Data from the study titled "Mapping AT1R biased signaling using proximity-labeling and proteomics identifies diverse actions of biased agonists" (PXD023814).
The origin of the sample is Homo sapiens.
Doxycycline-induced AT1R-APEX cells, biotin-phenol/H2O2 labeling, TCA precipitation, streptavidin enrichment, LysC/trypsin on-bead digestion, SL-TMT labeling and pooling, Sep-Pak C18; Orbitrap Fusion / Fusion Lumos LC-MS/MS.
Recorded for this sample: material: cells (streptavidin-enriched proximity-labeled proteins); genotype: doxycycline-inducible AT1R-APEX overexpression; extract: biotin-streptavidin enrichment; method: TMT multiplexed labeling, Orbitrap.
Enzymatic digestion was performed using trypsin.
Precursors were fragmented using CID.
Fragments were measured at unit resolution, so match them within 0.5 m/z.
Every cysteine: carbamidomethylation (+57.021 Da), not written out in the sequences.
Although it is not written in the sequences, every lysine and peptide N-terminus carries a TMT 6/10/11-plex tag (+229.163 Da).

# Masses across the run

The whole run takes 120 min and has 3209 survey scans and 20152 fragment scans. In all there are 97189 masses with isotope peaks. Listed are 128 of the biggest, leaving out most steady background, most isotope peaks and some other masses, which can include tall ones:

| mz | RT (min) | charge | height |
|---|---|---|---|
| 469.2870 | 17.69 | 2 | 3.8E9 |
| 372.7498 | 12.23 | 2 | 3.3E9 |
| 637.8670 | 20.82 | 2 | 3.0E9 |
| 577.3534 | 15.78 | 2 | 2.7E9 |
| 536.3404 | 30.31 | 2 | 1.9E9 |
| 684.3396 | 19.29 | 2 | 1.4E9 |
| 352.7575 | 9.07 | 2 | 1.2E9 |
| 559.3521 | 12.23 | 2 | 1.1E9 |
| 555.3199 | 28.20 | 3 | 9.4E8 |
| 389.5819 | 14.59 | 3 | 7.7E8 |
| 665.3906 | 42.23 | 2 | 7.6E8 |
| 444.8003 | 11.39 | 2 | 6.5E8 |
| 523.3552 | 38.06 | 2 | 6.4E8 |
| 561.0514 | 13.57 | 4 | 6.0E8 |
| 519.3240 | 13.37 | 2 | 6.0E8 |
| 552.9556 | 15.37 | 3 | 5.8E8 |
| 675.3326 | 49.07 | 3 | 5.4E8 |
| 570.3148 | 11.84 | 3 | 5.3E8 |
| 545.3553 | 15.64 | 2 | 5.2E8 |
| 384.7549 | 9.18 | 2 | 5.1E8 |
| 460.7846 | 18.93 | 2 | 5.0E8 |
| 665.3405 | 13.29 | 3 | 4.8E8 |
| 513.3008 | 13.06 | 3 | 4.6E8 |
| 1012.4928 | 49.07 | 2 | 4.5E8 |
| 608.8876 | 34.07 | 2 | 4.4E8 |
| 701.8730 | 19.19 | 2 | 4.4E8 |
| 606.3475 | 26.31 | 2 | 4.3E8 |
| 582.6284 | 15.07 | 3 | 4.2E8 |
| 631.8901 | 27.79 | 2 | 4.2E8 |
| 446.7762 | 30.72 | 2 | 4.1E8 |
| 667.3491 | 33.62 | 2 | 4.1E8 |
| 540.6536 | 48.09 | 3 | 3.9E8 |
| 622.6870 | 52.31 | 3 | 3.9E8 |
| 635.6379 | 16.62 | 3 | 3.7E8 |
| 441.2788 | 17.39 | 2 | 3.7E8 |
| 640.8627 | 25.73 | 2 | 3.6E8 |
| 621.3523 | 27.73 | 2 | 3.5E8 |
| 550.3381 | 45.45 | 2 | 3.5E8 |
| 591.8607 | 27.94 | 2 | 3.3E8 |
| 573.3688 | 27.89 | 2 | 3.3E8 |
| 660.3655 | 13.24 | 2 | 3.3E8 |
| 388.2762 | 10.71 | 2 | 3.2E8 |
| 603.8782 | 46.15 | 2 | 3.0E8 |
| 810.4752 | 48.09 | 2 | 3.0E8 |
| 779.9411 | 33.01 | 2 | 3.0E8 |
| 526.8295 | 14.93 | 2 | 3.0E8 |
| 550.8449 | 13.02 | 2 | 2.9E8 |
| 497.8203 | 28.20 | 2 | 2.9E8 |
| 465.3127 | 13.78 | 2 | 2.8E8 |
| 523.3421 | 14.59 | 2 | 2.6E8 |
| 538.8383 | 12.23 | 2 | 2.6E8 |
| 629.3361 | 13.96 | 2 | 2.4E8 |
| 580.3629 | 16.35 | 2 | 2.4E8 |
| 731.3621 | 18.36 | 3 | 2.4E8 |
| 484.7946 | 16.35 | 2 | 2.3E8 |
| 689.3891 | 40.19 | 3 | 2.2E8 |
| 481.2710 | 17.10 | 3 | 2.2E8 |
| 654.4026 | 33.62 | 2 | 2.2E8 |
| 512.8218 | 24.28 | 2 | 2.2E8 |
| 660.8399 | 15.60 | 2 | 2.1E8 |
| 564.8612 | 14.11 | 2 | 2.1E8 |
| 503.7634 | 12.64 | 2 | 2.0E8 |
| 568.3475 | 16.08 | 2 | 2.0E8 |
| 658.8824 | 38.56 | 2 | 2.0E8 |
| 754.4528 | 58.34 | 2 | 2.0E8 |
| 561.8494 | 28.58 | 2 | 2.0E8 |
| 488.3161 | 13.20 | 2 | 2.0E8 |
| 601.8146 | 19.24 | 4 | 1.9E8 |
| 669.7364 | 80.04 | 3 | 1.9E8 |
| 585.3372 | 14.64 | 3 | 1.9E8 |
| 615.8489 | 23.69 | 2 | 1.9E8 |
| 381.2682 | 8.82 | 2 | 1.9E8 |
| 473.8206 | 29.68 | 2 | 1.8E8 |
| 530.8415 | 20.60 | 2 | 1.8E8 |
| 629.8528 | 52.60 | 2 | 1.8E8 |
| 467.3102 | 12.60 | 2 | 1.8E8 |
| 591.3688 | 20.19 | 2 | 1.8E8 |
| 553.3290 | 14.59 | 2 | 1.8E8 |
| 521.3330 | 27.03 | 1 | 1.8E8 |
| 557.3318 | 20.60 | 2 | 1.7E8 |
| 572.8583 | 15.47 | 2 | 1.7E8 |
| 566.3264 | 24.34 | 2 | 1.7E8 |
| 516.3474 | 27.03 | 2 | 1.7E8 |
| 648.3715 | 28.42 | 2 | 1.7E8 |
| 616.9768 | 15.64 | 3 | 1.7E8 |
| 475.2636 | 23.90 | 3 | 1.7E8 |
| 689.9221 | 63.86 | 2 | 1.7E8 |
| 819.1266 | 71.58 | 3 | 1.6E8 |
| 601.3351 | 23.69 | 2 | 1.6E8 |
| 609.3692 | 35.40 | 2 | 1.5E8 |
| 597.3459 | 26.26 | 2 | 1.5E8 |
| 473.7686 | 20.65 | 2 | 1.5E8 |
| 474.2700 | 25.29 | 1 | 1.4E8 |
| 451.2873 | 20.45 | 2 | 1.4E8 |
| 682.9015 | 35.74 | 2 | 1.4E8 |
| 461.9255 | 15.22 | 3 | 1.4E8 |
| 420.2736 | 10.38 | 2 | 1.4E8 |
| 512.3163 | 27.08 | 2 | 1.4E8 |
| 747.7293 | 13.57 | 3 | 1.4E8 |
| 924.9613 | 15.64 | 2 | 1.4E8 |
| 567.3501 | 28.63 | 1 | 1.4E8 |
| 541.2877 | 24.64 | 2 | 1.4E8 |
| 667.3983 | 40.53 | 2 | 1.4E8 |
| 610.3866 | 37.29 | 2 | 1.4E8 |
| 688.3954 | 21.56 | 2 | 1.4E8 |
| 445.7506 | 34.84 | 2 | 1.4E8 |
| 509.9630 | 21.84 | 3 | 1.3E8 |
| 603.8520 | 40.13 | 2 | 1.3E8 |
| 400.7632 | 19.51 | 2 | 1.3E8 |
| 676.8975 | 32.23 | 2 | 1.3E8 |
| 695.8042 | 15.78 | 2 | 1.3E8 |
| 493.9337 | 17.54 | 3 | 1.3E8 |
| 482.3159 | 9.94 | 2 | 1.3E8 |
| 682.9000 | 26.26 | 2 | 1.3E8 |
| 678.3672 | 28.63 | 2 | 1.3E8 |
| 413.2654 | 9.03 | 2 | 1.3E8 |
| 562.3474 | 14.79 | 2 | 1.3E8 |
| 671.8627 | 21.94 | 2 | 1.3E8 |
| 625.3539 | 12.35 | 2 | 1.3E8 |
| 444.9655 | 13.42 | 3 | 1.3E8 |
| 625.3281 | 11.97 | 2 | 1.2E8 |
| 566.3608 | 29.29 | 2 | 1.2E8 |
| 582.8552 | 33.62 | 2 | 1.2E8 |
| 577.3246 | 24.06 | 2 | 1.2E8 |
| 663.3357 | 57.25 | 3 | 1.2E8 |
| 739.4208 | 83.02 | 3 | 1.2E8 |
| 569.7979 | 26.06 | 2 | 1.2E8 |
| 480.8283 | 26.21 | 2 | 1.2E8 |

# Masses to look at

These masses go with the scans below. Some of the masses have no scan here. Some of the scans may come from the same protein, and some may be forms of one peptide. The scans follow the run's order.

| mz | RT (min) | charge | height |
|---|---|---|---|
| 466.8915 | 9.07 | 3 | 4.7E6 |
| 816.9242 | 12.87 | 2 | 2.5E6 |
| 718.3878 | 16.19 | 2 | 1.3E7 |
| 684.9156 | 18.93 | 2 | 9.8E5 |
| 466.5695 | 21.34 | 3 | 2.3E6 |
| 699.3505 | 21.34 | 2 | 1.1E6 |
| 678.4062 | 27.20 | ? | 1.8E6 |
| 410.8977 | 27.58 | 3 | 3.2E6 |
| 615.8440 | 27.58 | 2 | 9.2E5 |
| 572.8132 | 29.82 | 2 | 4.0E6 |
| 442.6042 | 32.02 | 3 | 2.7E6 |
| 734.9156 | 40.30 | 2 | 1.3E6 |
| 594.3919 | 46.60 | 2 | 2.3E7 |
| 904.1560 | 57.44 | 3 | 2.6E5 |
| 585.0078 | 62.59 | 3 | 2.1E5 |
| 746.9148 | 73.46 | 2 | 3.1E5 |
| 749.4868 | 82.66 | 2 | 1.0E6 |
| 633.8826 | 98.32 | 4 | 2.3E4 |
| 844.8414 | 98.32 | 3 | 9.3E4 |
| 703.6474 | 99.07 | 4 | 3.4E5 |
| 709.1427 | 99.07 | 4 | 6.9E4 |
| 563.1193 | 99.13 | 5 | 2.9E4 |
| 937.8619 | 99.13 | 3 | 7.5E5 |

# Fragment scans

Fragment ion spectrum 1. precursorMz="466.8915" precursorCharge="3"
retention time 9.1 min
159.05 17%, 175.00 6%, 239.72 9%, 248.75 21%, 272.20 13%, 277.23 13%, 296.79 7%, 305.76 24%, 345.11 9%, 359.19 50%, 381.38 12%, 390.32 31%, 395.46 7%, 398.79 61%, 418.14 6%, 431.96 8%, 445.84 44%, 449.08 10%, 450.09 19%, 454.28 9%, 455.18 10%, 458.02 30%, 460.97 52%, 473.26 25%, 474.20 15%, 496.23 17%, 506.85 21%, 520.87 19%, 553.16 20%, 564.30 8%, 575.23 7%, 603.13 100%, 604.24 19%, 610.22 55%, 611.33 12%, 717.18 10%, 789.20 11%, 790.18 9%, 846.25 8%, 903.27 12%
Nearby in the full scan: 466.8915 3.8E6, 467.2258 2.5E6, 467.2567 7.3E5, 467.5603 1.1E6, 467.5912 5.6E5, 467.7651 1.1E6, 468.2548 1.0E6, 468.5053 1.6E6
Labelled peaks: y1 175.00 | y2 272.20 | y3 359.19 | y4 496.23 | y4++ 248.75 | y5 553.16 | y5++ 277.23 | y6 610.22 | y6++ 305.76 | y7++ 398.79 | b1 345.11 | b3 603.13 | b4 789.20 | b5 846.25 | b6 903.27 | b7++ 520.87 | b8++ 564.30 | y6-H2O++ 296.79 | y8-H2O++ 454.28 | a3 575.23 | prec-H2O+++ 460.97 | Imm-W 159.05 | b3 isotope 604.24 | y6 isotope 611.33
Top candidate: DEEWGGHSPR
Assignment confidence: 99%

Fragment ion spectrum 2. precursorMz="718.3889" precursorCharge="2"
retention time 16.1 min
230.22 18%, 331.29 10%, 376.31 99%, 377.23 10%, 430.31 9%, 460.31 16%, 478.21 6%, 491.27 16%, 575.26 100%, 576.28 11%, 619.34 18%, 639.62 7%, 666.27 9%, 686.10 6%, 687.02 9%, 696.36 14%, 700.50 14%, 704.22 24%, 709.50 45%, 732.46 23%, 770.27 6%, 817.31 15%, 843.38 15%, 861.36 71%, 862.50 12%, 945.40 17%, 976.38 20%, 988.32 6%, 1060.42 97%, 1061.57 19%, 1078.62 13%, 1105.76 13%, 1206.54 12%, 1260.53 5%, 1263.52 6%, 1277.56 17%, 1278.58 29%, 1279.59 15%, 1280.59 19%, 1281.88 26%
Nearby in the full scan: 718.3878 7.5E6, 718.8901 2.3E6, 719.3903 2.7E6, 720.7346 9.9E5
Labelled peaks: y1 376.31 | y2 491.27 | y3 619.34 | y4 732.46 | y5 861.36 | y6 976.38 | y7 1105.76 | b1 331.29 | b2 460.31 | b3 575.26 | b4 704.22 | b5 817.31 | b6 945.40 | b7 1060.42 | y5-H2O 843.38 | b4-H2O 686.10 | prec-H2O++ 709.50 | y1 isotope 377.23 | b3 isotope 576.28 | y5 isotope 862.50 | b7 isotope 1061.57
Top candidate: TEDELQDK
Assignment confidence: 99%

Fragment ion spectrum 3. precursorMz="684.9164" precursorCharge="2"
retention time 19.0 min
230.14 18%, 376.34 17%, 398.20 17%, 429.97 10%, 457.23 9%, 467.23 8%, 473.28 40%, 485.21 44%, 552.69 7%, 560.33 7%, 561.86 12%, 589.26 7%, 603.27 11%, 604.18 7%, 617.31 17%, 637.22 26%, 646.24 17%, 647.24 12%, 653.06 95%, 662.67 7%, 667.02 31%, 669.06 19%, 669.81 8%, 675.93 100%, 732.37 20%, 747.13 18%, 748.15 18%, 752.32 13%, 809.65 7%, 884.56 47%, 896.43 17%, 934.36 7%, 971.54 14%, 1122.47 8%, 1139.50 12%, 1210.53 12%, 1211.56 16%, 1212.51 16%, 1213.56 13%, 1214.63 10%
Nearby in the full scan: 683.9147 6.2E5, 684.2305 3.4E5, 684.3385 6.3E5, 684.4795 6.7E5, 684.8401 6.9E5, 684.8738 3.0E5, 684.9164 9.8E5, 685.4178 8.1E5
Labelled peaks: y1 376.34 | y2 473.28 | y3 560.33 | y4 617.31 | y7 884.56 | y8 971.54 | b2 398.20 | b3 485.21 | b6 752.32 | b8 896.43 | b3-H2O 467.23 | a3 457.23 | prec-H2O++ 675.93
Top candidate: PASPVAGSPK
Assignment confidence: 99%

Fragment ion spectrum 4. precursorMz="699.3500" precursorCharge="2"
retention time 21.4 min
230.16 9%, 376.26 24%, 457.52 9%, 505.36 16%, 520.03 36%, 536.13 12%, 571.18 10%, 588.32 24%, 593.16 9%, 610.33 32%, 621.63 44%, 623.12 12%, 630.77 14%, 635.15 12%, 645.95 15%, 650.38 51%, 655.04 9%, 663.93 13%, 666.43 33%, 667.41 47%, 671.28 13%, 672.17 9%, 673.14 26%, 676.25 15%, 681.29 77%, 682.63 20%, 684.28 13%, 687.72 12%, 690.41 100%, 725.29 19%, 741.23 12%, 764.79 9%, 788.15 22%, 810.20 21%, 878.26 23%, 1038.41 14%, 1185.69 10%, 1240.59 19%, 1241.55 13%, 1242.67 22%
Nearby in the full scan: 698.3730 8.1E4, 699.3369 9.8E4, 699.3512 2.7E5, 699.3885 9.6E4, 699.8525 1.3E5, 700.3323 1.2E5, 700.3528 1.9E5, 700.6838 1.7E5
Labelled peaks: y4 520.03 | b3 571.18 | b4 684.28 | b5 741.23 | b6 878.26 | b7 1038.41 | b8++ 593.16 | b9++ 621.63 | b4-H2O 666.43 | b4-NH3 667.41 | prec-H2O++ 690.41
Top candidate: VQNIGHCFGH
Assignment confidence: 99%

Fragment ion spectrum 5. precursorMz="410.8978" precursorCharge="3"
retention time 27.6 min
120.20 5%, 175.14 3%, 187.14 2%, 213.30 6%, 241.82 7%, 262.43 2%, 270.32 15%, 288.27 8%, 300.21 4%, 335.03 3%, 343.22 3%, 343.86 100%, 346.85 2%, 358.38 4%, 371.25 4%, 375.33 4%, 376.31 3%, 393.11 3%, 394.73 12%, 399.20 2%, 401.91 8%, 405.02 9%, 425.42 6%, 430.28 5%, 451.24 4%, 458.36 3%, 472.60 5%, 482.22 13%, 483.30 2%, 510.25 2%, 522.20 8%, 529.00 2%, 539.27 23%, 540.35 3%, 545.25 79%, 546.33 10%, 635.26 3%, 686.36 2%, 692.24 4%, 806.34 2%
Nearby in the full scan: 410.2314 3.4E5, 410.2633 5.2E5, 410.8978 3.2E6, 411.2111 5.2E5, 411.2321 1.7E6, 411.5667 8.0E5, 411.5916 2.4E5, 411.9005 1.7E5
Labelled peaks: y1 175.14 | y2 288.27 | y3++ 213.30 | y4 482.22 | y4++ 241.82 | y5 539.27 | y5++ 270.32 | y6 686.36 | y6++ 343.86 | b2 430.28 | b3 545.25 | b4 692.24 | b5++ 375.33 | b6 806.34 | y5-NH3 522.20 | b6-H2O++ 394.73 | prec-H2O+++ 405.02 | y4 isotope 483.30 | y5 isotope 540.35 | b3 isotope 546.33
Top candidate: SLDFGGHLR
Assignment confidence: 99%

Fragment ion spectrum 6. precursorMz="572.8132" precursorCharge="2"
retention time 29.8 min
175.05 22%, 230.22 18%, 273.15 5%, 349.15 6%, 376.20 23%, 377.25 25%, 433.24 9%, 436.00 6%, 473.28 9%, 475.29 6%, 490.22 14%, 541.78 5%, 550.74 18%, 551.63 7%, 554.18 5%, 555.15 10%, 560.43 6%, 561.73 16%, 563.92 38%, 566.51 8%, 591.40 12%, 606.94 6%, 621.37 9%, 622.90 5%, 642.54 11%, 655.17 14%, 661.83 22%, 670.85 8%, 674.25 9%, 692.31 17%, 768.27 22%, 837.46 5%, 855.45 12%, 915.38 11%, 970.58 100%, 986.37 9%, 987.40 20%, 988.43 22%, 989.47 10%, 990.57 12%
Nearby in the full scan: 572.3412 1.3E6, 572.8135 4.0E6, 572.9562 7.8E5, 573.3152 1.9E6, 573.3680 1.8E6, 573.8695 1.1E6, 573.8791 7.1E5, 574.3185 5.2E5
Labelled peaks: y1 175.05 | y4 554.18 | y5 655.17 | y6 768.27 | b1 377.25 | b2 490.22 | b3 591.40 | b4 692.31 | b5 855.45 | b6 970.58 | y2-NH3 273.15 | y3-NH3 436.00 | b4-H2O 674.25 | b5-H2O 837.46 | a1 349.15 | prec-H2O++ 563.92
Top candidate: FLTTYDR
Assignment confidence: 99%

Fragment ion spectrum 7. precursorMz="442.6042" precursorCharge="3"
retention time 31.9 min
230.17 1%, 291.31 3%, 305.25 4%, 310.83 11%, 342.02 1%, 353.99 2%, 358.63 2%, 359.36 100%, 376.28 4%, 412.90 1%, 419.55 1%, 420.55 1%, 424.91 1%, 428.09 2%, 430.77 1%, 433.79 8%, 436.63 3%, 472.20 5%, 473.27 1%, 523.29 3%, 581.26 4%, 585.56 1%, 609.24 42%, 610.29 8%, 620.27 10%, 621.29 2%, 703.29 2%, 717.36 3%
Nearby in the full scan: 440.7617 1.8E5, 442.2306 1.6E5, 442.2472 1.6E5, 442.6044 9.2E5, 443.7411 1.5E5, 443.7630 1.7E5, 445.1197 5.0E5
Labelled peaks: y1 376.28 | y2 523.29 | y3 620.27 | y3++ 310.83 | y4 717.36 | y4++ 359.36 | b2 472.20 | b3 609.24 | b3++ 305.25 | a3 581.26 | prec-H2O+++ 436.63 | b2 isotope 473.27 | b3 isotope 610.29 | y3 isotope 621.29
Top candidate: EIHPPFK
Assignment confidence: 99%

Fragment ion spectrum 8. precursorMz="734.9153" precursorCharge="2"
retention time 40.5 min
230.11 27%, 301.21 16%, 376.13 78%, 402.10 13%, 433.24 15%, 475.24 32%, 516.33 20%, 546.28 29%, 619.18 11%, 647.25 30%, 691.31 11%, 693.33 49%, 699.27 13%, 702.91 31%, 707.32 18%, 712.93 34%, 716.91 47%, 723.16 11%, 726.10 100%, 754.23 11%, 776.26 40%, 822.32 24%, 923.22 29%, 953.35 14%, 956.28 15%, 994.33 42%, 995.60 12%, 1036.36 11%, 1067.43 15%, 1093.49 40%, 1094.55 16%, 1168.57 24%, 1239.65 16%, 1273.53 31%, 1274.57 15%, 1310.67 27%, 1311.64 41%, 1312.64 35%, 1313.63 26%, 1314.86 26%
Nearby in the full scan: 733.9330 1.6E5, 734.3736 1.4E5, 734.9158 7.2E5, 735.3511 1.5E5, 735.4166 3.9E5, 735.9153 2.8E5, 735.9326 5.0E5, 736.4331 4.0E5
Labelled peaks: y1 376.13 | y2 475.24 | y3 546.28 | y4 693.33 | y5 822.32 | y6 953.35 | y7 1067.43 | y8 1168.57 | b1 301.21 | b2 402.10 | b3 516.33 | b4 647.25 | b5 776.26 | b6 923.22 | b7 994.33 | b8 1093.49 | prec-H2O++ 726.10 | b8 isotope 1094.55
Top candidate: ATNMEFAVK
Assignment confidence: 99%

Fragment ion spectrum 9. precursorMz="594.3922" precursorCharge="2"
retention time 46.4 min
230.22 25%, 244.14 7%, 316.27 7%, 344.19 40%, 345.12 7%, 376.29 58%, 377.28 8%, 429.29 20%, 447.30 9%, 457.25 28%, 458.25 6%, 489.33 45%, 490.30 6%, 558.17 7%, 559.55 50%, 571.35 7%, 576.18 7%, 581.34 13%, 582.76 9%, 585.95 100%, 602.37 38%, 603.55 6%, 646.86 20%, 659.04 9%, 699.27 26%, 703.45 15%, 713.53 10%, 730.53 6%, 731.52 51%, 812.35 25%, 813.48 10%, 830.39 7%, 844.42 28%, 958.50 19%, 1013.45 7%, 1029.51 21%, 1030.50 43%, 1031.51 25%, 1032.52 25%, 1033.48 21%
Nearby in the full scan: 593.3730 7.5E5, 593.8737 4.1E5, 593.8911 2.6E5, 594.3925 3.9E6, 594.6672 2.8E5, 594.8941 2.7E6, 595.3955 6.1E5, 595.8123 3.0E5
Labelled peaks: y1 376.29 | y2 489.33 | y3 602.37 | y5 730.53 | b5 699.27 | b6 812.35 | a4 558.17 | y1 isotope 377.28 | y2 isotope 490.30 | y3 isotope 603.55 | b6 isotope 813.48
Top candidate: DLAGLLK
Assignment confidence: 45%
Next best: DIAGLLK (45%)
Leucine and isoleucine cannot be told apart here.

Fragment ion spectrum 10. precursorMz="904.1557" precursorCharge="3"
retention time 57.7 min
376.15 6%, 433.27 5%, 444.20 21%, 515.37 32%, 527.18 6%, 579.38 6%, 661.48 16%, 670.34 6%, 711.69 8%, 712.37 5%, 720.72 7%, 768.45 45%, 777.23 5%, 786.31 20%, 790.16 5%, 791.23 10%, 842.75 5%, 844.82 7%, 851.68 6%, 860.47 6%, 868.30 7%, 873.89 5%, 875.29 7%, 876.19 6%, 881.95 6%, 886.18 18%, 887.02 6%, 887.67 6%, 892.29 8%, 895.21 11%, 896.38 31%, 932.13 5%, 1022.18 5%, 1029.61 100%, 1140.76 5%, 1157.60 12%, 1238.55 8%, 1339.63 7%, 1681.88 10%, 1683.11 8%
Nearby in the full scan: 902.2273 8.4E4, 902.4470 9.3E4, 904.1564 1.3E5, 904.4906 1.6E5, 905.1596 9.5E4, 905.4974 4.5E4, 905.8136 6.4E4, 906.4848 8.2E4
Labelled peaks: y1 376.15 | y2 433.27 | y6 875.29 | y8 1029.61 | y8++ 515.37 | y9 1157.60 | y9++ 579.38 | b2 444.20 | b6 896.38 | b10 1339.63 | b10++ 670.34 | b11++ 720.72 | b12++ 777.23 | b13 1681.88 | b10-H2O++ 661.48 | b12-H2O++ 768.45
Top candidate: TIPQNLPCSVTLQPGPEDTGK
Assignment confidence: 90%

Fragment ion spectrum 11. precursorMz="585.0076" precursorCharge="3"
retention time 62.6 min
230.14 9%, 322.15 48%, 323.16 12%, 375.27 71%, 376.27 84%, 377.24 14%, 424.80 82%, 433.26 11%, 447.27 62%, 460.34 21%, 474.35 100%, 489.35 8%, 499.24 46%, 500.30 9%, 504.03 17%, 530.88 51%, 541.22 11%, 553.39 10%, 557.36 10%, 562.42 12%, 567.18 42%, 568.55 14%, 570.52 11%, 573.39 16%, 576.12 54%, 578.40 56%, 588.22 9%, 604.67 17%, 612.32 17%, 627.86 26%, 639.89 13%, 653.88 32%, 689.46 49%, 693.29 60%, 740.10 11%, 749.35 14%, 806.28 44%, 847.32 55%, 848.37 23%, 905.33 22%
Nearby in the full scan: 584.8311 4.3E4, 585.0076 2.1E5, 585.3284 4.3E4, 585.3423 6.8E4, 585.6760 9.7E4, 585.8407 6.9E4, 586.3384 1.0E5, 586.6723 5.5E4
Labelled peaks: y1 376.27 | y2 447.27 | y3 578.40 | y4 693.29 | y5 806.28 | y9++ 627.86 | b3 499.24 | b4 612.32 | b5 749.35 | b5++ 375.27 | b6++ 424.80 | b7++ 474.35 | b8++ 530.88 | b9++ 588.22 | b10++ 653.88 | b11++ 689.46 | y8-H2O++ 562.42 | y1 isotope 377.24 | b3 isotope 500.30
Top candidate: PGDLHVVLDMAK
Assignment confidence: 99%

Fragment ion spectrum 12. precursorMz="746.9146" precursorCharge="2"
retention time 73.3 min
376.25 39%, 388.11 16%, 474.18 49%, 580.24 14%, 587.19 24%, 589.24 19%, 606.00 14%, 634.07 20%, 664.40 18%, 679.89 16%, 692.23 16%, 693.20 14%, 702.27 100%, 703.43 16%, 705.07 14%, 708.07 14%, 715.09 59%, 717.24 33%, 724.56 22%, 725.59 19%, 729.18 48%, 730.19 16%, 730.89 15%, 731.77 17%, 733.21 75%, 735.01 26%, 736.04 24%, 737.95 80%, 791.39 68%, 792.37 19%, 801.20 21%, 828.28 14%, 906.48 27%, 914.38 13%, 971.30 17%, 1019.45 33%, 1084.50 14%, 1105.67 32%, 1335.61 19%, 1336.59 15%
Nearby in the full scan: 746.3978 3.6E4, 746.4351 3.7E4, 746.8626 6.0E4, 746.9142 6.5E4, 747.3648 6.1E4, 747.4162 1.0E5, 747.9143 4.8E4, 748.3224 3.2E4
Labelled peaks: y6 692.23 | y7 791.39 | y8 906.48 | y9 1019.45 | b2 474.18 | b3 587.19 | b4 702.27 | b5 801.20 | b6 914.38 | b7 971.30 | b8 1084.50 | prec-H2O++ 737.95 | b4 isotope 703.43 | y7 isotope 792.37
Top candidate: EDLDVLGLSFR
Assignment confidence: 99%

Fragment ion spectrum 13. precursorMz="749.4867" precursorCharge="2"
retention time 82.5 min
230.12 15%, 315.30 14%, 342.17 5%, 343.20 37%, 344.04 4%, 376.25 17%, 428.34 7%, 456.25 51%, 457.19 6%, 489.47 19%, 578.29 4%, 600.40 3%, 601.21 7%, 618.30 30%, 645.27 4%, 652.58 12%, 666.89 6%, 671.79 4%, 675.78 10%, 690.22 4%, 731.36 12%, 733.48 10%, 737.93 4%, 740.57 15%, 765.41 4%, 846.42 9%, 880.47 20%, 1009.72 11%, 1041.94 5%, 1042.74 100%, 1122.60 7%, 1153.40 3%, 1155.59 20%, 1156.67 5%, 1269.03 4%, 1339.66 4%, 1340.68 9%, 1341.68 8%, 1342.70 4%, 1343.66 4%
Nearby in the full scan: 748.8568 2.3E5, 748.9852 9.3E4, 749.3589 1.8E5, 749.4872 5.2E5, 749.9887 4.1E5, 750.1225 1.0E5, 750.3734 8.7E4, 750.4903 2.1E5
Labelled peaks: y1 376.25 | y2 489.47 | y3 618.30 | y4 733.48 | y5 846.42 | y7 1042.74 | y8 1155.59 | y8++ 578.29 | b1 343.20 | b2 456.25 | b4 652.58 | b5 765.41 | b6 880.47 | b7 1009.72 | b8 1122.60 | y3-H2O 600.40 | y3-NH3 601.21 | a1 315.30 | a2 428.34 | prec-H2O++ 740.57 | b2 isotope 457.19 | y8 isotope 1156.67
Top candidate: IIPVLDEIK
Assignment confidence: 99%

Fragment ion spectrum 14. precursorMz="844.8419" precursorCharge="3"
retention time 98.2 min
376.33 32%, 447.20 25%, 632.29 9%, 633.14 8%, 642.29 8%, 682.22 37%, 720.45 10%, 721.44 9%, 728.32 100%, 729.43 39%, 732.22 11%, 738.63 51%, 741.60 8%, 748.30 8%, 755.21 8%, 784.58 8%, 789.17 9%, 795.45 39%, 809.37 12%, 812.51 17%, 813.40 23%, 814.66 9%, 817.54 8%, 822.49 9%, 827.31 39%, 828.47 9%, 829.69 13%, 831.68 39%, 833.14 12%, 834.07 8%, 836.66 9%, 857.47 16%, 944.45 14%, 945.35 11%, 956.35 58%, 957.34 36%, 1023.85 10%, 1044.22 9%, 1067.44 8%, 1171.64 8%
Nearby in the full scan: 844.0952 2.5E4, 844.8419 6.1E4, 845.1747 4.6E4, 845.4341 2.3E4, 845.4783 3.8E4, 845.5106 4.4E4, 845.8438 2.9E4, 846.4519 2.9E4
Labelled peaks: y1 376.33 | y2 447.20 | y5 728.32 | y6 857.47 | y7 944.45 | y13++ 789.17 | b7 827.31 | b8 956.35 | b11++ 632.29 | b12++ 682.22 | b13++ 738.63 | b14++ 795.45 | b7-H2O 809.37 | y5 isotope 729.43 | b7 isotope 828.47 | b8 isotope 957.34
Top candidate: SGPVSVAEPPLVLLSEPLAAK
Assignment confidence: 90%

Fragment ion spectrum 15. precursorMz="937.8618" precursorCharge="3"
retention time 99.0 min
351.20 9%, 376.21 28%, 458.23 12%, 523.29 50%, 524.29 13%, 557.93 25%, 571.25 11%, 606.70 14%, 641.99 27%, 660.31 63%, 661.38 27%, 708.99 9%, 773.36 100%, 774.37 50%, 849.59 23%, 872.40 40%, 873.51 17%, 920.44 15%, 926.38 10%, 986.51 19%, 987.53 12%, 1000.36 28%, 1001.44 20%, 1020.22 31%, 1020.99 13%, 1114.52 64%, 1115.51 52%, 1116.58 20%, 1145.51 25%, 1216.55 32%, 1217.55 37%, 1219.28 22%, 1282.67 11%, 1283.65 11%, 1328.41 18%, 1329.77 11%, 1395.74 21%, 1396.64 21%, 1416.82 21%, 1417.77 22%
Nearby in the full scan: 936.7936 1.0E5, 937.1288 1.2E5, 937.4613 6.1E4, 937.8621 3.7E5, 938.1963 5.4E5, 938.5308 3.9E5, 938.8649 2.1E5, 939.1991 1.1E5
Labelled peaks: y1 376.21 | y2 523.29 | y3 660.31 | y6 986.51 | y7 1115.51 | y8 1216.55 | y9 1329.77 | y10 1416.82 | y10++ 708.99 | y13++ 849.59 | b2 458.23 | b3 571.25 | b7 1000.36 | b8 1114.52 | b10 1282.67 | b10++ 641.99 | b11 1395.74 | b19++ 1145.51 | y4 or b5 773.36 | b6 or y5 872.40 | y16++ or b17++ 1020.22 | y2 isotope 524.29 | y3 isotope 661.38 | y6 isotope 987.53 | b7 isotope 1001.44 | y7 isotope 1116.58 | b11 isotope 1396.64 | y10 isotope 1417.77
Top candidate: VELSDVQNPAISITENVLHFK
Assignment confidence: 99%

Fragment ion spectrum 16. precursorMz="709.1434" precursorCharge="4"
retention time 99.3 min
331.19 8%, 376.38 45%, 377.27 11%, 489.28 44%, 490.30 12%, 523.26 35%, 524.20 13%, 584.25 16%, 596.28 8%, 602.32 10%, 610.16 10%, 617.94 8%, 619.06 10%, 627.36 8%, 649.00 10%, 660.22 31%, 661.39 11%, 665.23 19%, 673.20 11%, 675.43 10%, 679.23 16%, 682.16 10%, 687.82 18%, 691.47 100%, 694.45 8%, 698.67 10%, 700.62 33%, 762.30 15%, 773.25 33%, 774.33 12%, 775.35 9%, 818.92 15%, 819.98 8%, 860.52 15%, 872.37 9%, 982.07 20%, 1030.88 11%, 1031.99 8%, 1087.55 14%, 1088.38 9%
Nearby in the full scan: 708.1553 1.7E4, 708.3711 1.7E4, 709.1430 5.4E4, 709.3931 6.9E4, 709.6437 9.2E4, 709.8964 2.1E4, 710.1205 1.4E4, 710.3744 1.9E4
Labelled peaks: y1 376.38 | y2 523.26 | y3 660.22 | y13++ 860.52 | y16+++ 687.82 | b11++ 698.67 | b18++ 1087.55 | y4 or b5 773.25 | y5 or b6 872.37 | b17++ or y16++ 1030.88 | y1 isotope 377.27 | y2 isotope 524.20 | y3 isotope 661.39
Top candidate: VELSDVQNPAISITENVLHFK plus a sodium ion in place of a proton (+21.982 Da), site not determined
Assignment confidence: 40%

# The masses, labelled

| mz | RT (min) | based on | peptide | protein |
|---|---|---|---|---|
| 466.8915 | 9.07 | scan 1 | DEEWGGHSPR | LSR |
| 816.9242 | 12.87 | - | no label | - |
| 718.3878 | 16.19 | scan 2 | TEDELQDK | CSN2 of Bos taurus, a contaminant |
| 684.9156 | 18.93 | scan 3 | PASPVAGSPK | COASY |
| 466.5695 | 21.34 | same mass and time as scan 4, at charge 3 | VQNIGHCFGH | WDR6 |
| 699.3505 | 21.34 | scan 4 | VQNIGHCFGH | WDR6 |
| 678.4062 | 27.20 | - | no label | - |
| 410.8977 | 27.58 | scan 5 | SLDFGGHLR | WDR6 |
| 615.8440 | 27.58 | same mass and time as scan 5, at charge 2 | SLDFGGHLR | WDR6 |
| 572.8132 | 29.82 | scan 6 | FLTTYDR | PIP4K2B |
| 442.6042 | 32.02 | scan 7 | EIHPPFK | RPS6KA3 |
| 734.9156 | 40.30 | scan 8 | ATNMEFAVK | RPS6KA3 |
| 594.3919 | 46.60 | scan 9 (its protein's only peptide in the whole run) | DLAGLLK (I or L uncertain) | ARHGAP11A (or a close relative) (rests on one peptide) |
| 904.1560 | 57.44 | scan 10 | TIPQNLPCSVTLQPGPEDTGK | ARRB2 |
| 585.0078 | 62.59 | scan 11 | PGDLHVVLDMAK | TSR1 |
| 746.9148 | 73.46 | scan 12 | EDLDVLGLSFR | ARRB2 |
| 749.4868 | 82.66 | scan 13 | IIPVLDEIK | PROM1 |
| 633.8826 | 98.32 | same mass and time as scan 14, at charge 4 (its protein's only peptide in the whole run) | SGPVSVAEPPLVLLSEPLAAK | ELFN1 (rests on one peptide) |
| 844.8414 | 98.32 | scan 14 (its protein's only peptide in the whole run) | SGPVSVAEPPLVLLSEPLAAK | ELFN1 (rests on one peptide) |
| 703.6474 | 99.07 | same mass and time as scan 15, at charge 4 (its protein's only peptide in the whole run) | VELSDVQNPAISITENVLHFK | HACD3 (rests on one peptide) |
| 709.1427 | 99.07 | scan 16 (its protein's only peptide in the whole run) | VELSDVQNPAISITENVLHFK with a sodium ion in place of a proton (+21.982 Da) (unlocalised) (only a guess) | HACD3, if the peptide is right (rests on one peptide) |
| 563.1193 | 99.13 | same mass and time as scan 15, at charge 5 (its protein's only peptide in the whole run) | VELSDVQNPAISITENVLHFK | HACD3 (rests on one peptide) |
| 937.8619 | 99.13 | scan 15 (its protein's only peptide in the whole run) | VELSDVQNPAISITENVLHFK | HACD3 (rests on one peptide) |

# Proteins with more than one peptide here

- Scans 4 and 5: 2 peptides of tRNA (34-2'-O)-methyltransferase regulator WDR6 (WDR6, Q9NNW5). These scans cover residues 43-51 and 248-257 of its 1121 residues.
- Scans 7 and 8: 2 peptides of Ribosomal protein S6 kinase alpha-3 (RPS6KA3, P51812). These scans cover residues 339-345 and 443-451 of its 740 residues.
- Scans 10 and 12: 2 peptides of Beta-arrestin-2 (ARRB2, P32121). These scans cover residues 67-77 and 119-139 of its 409 residues.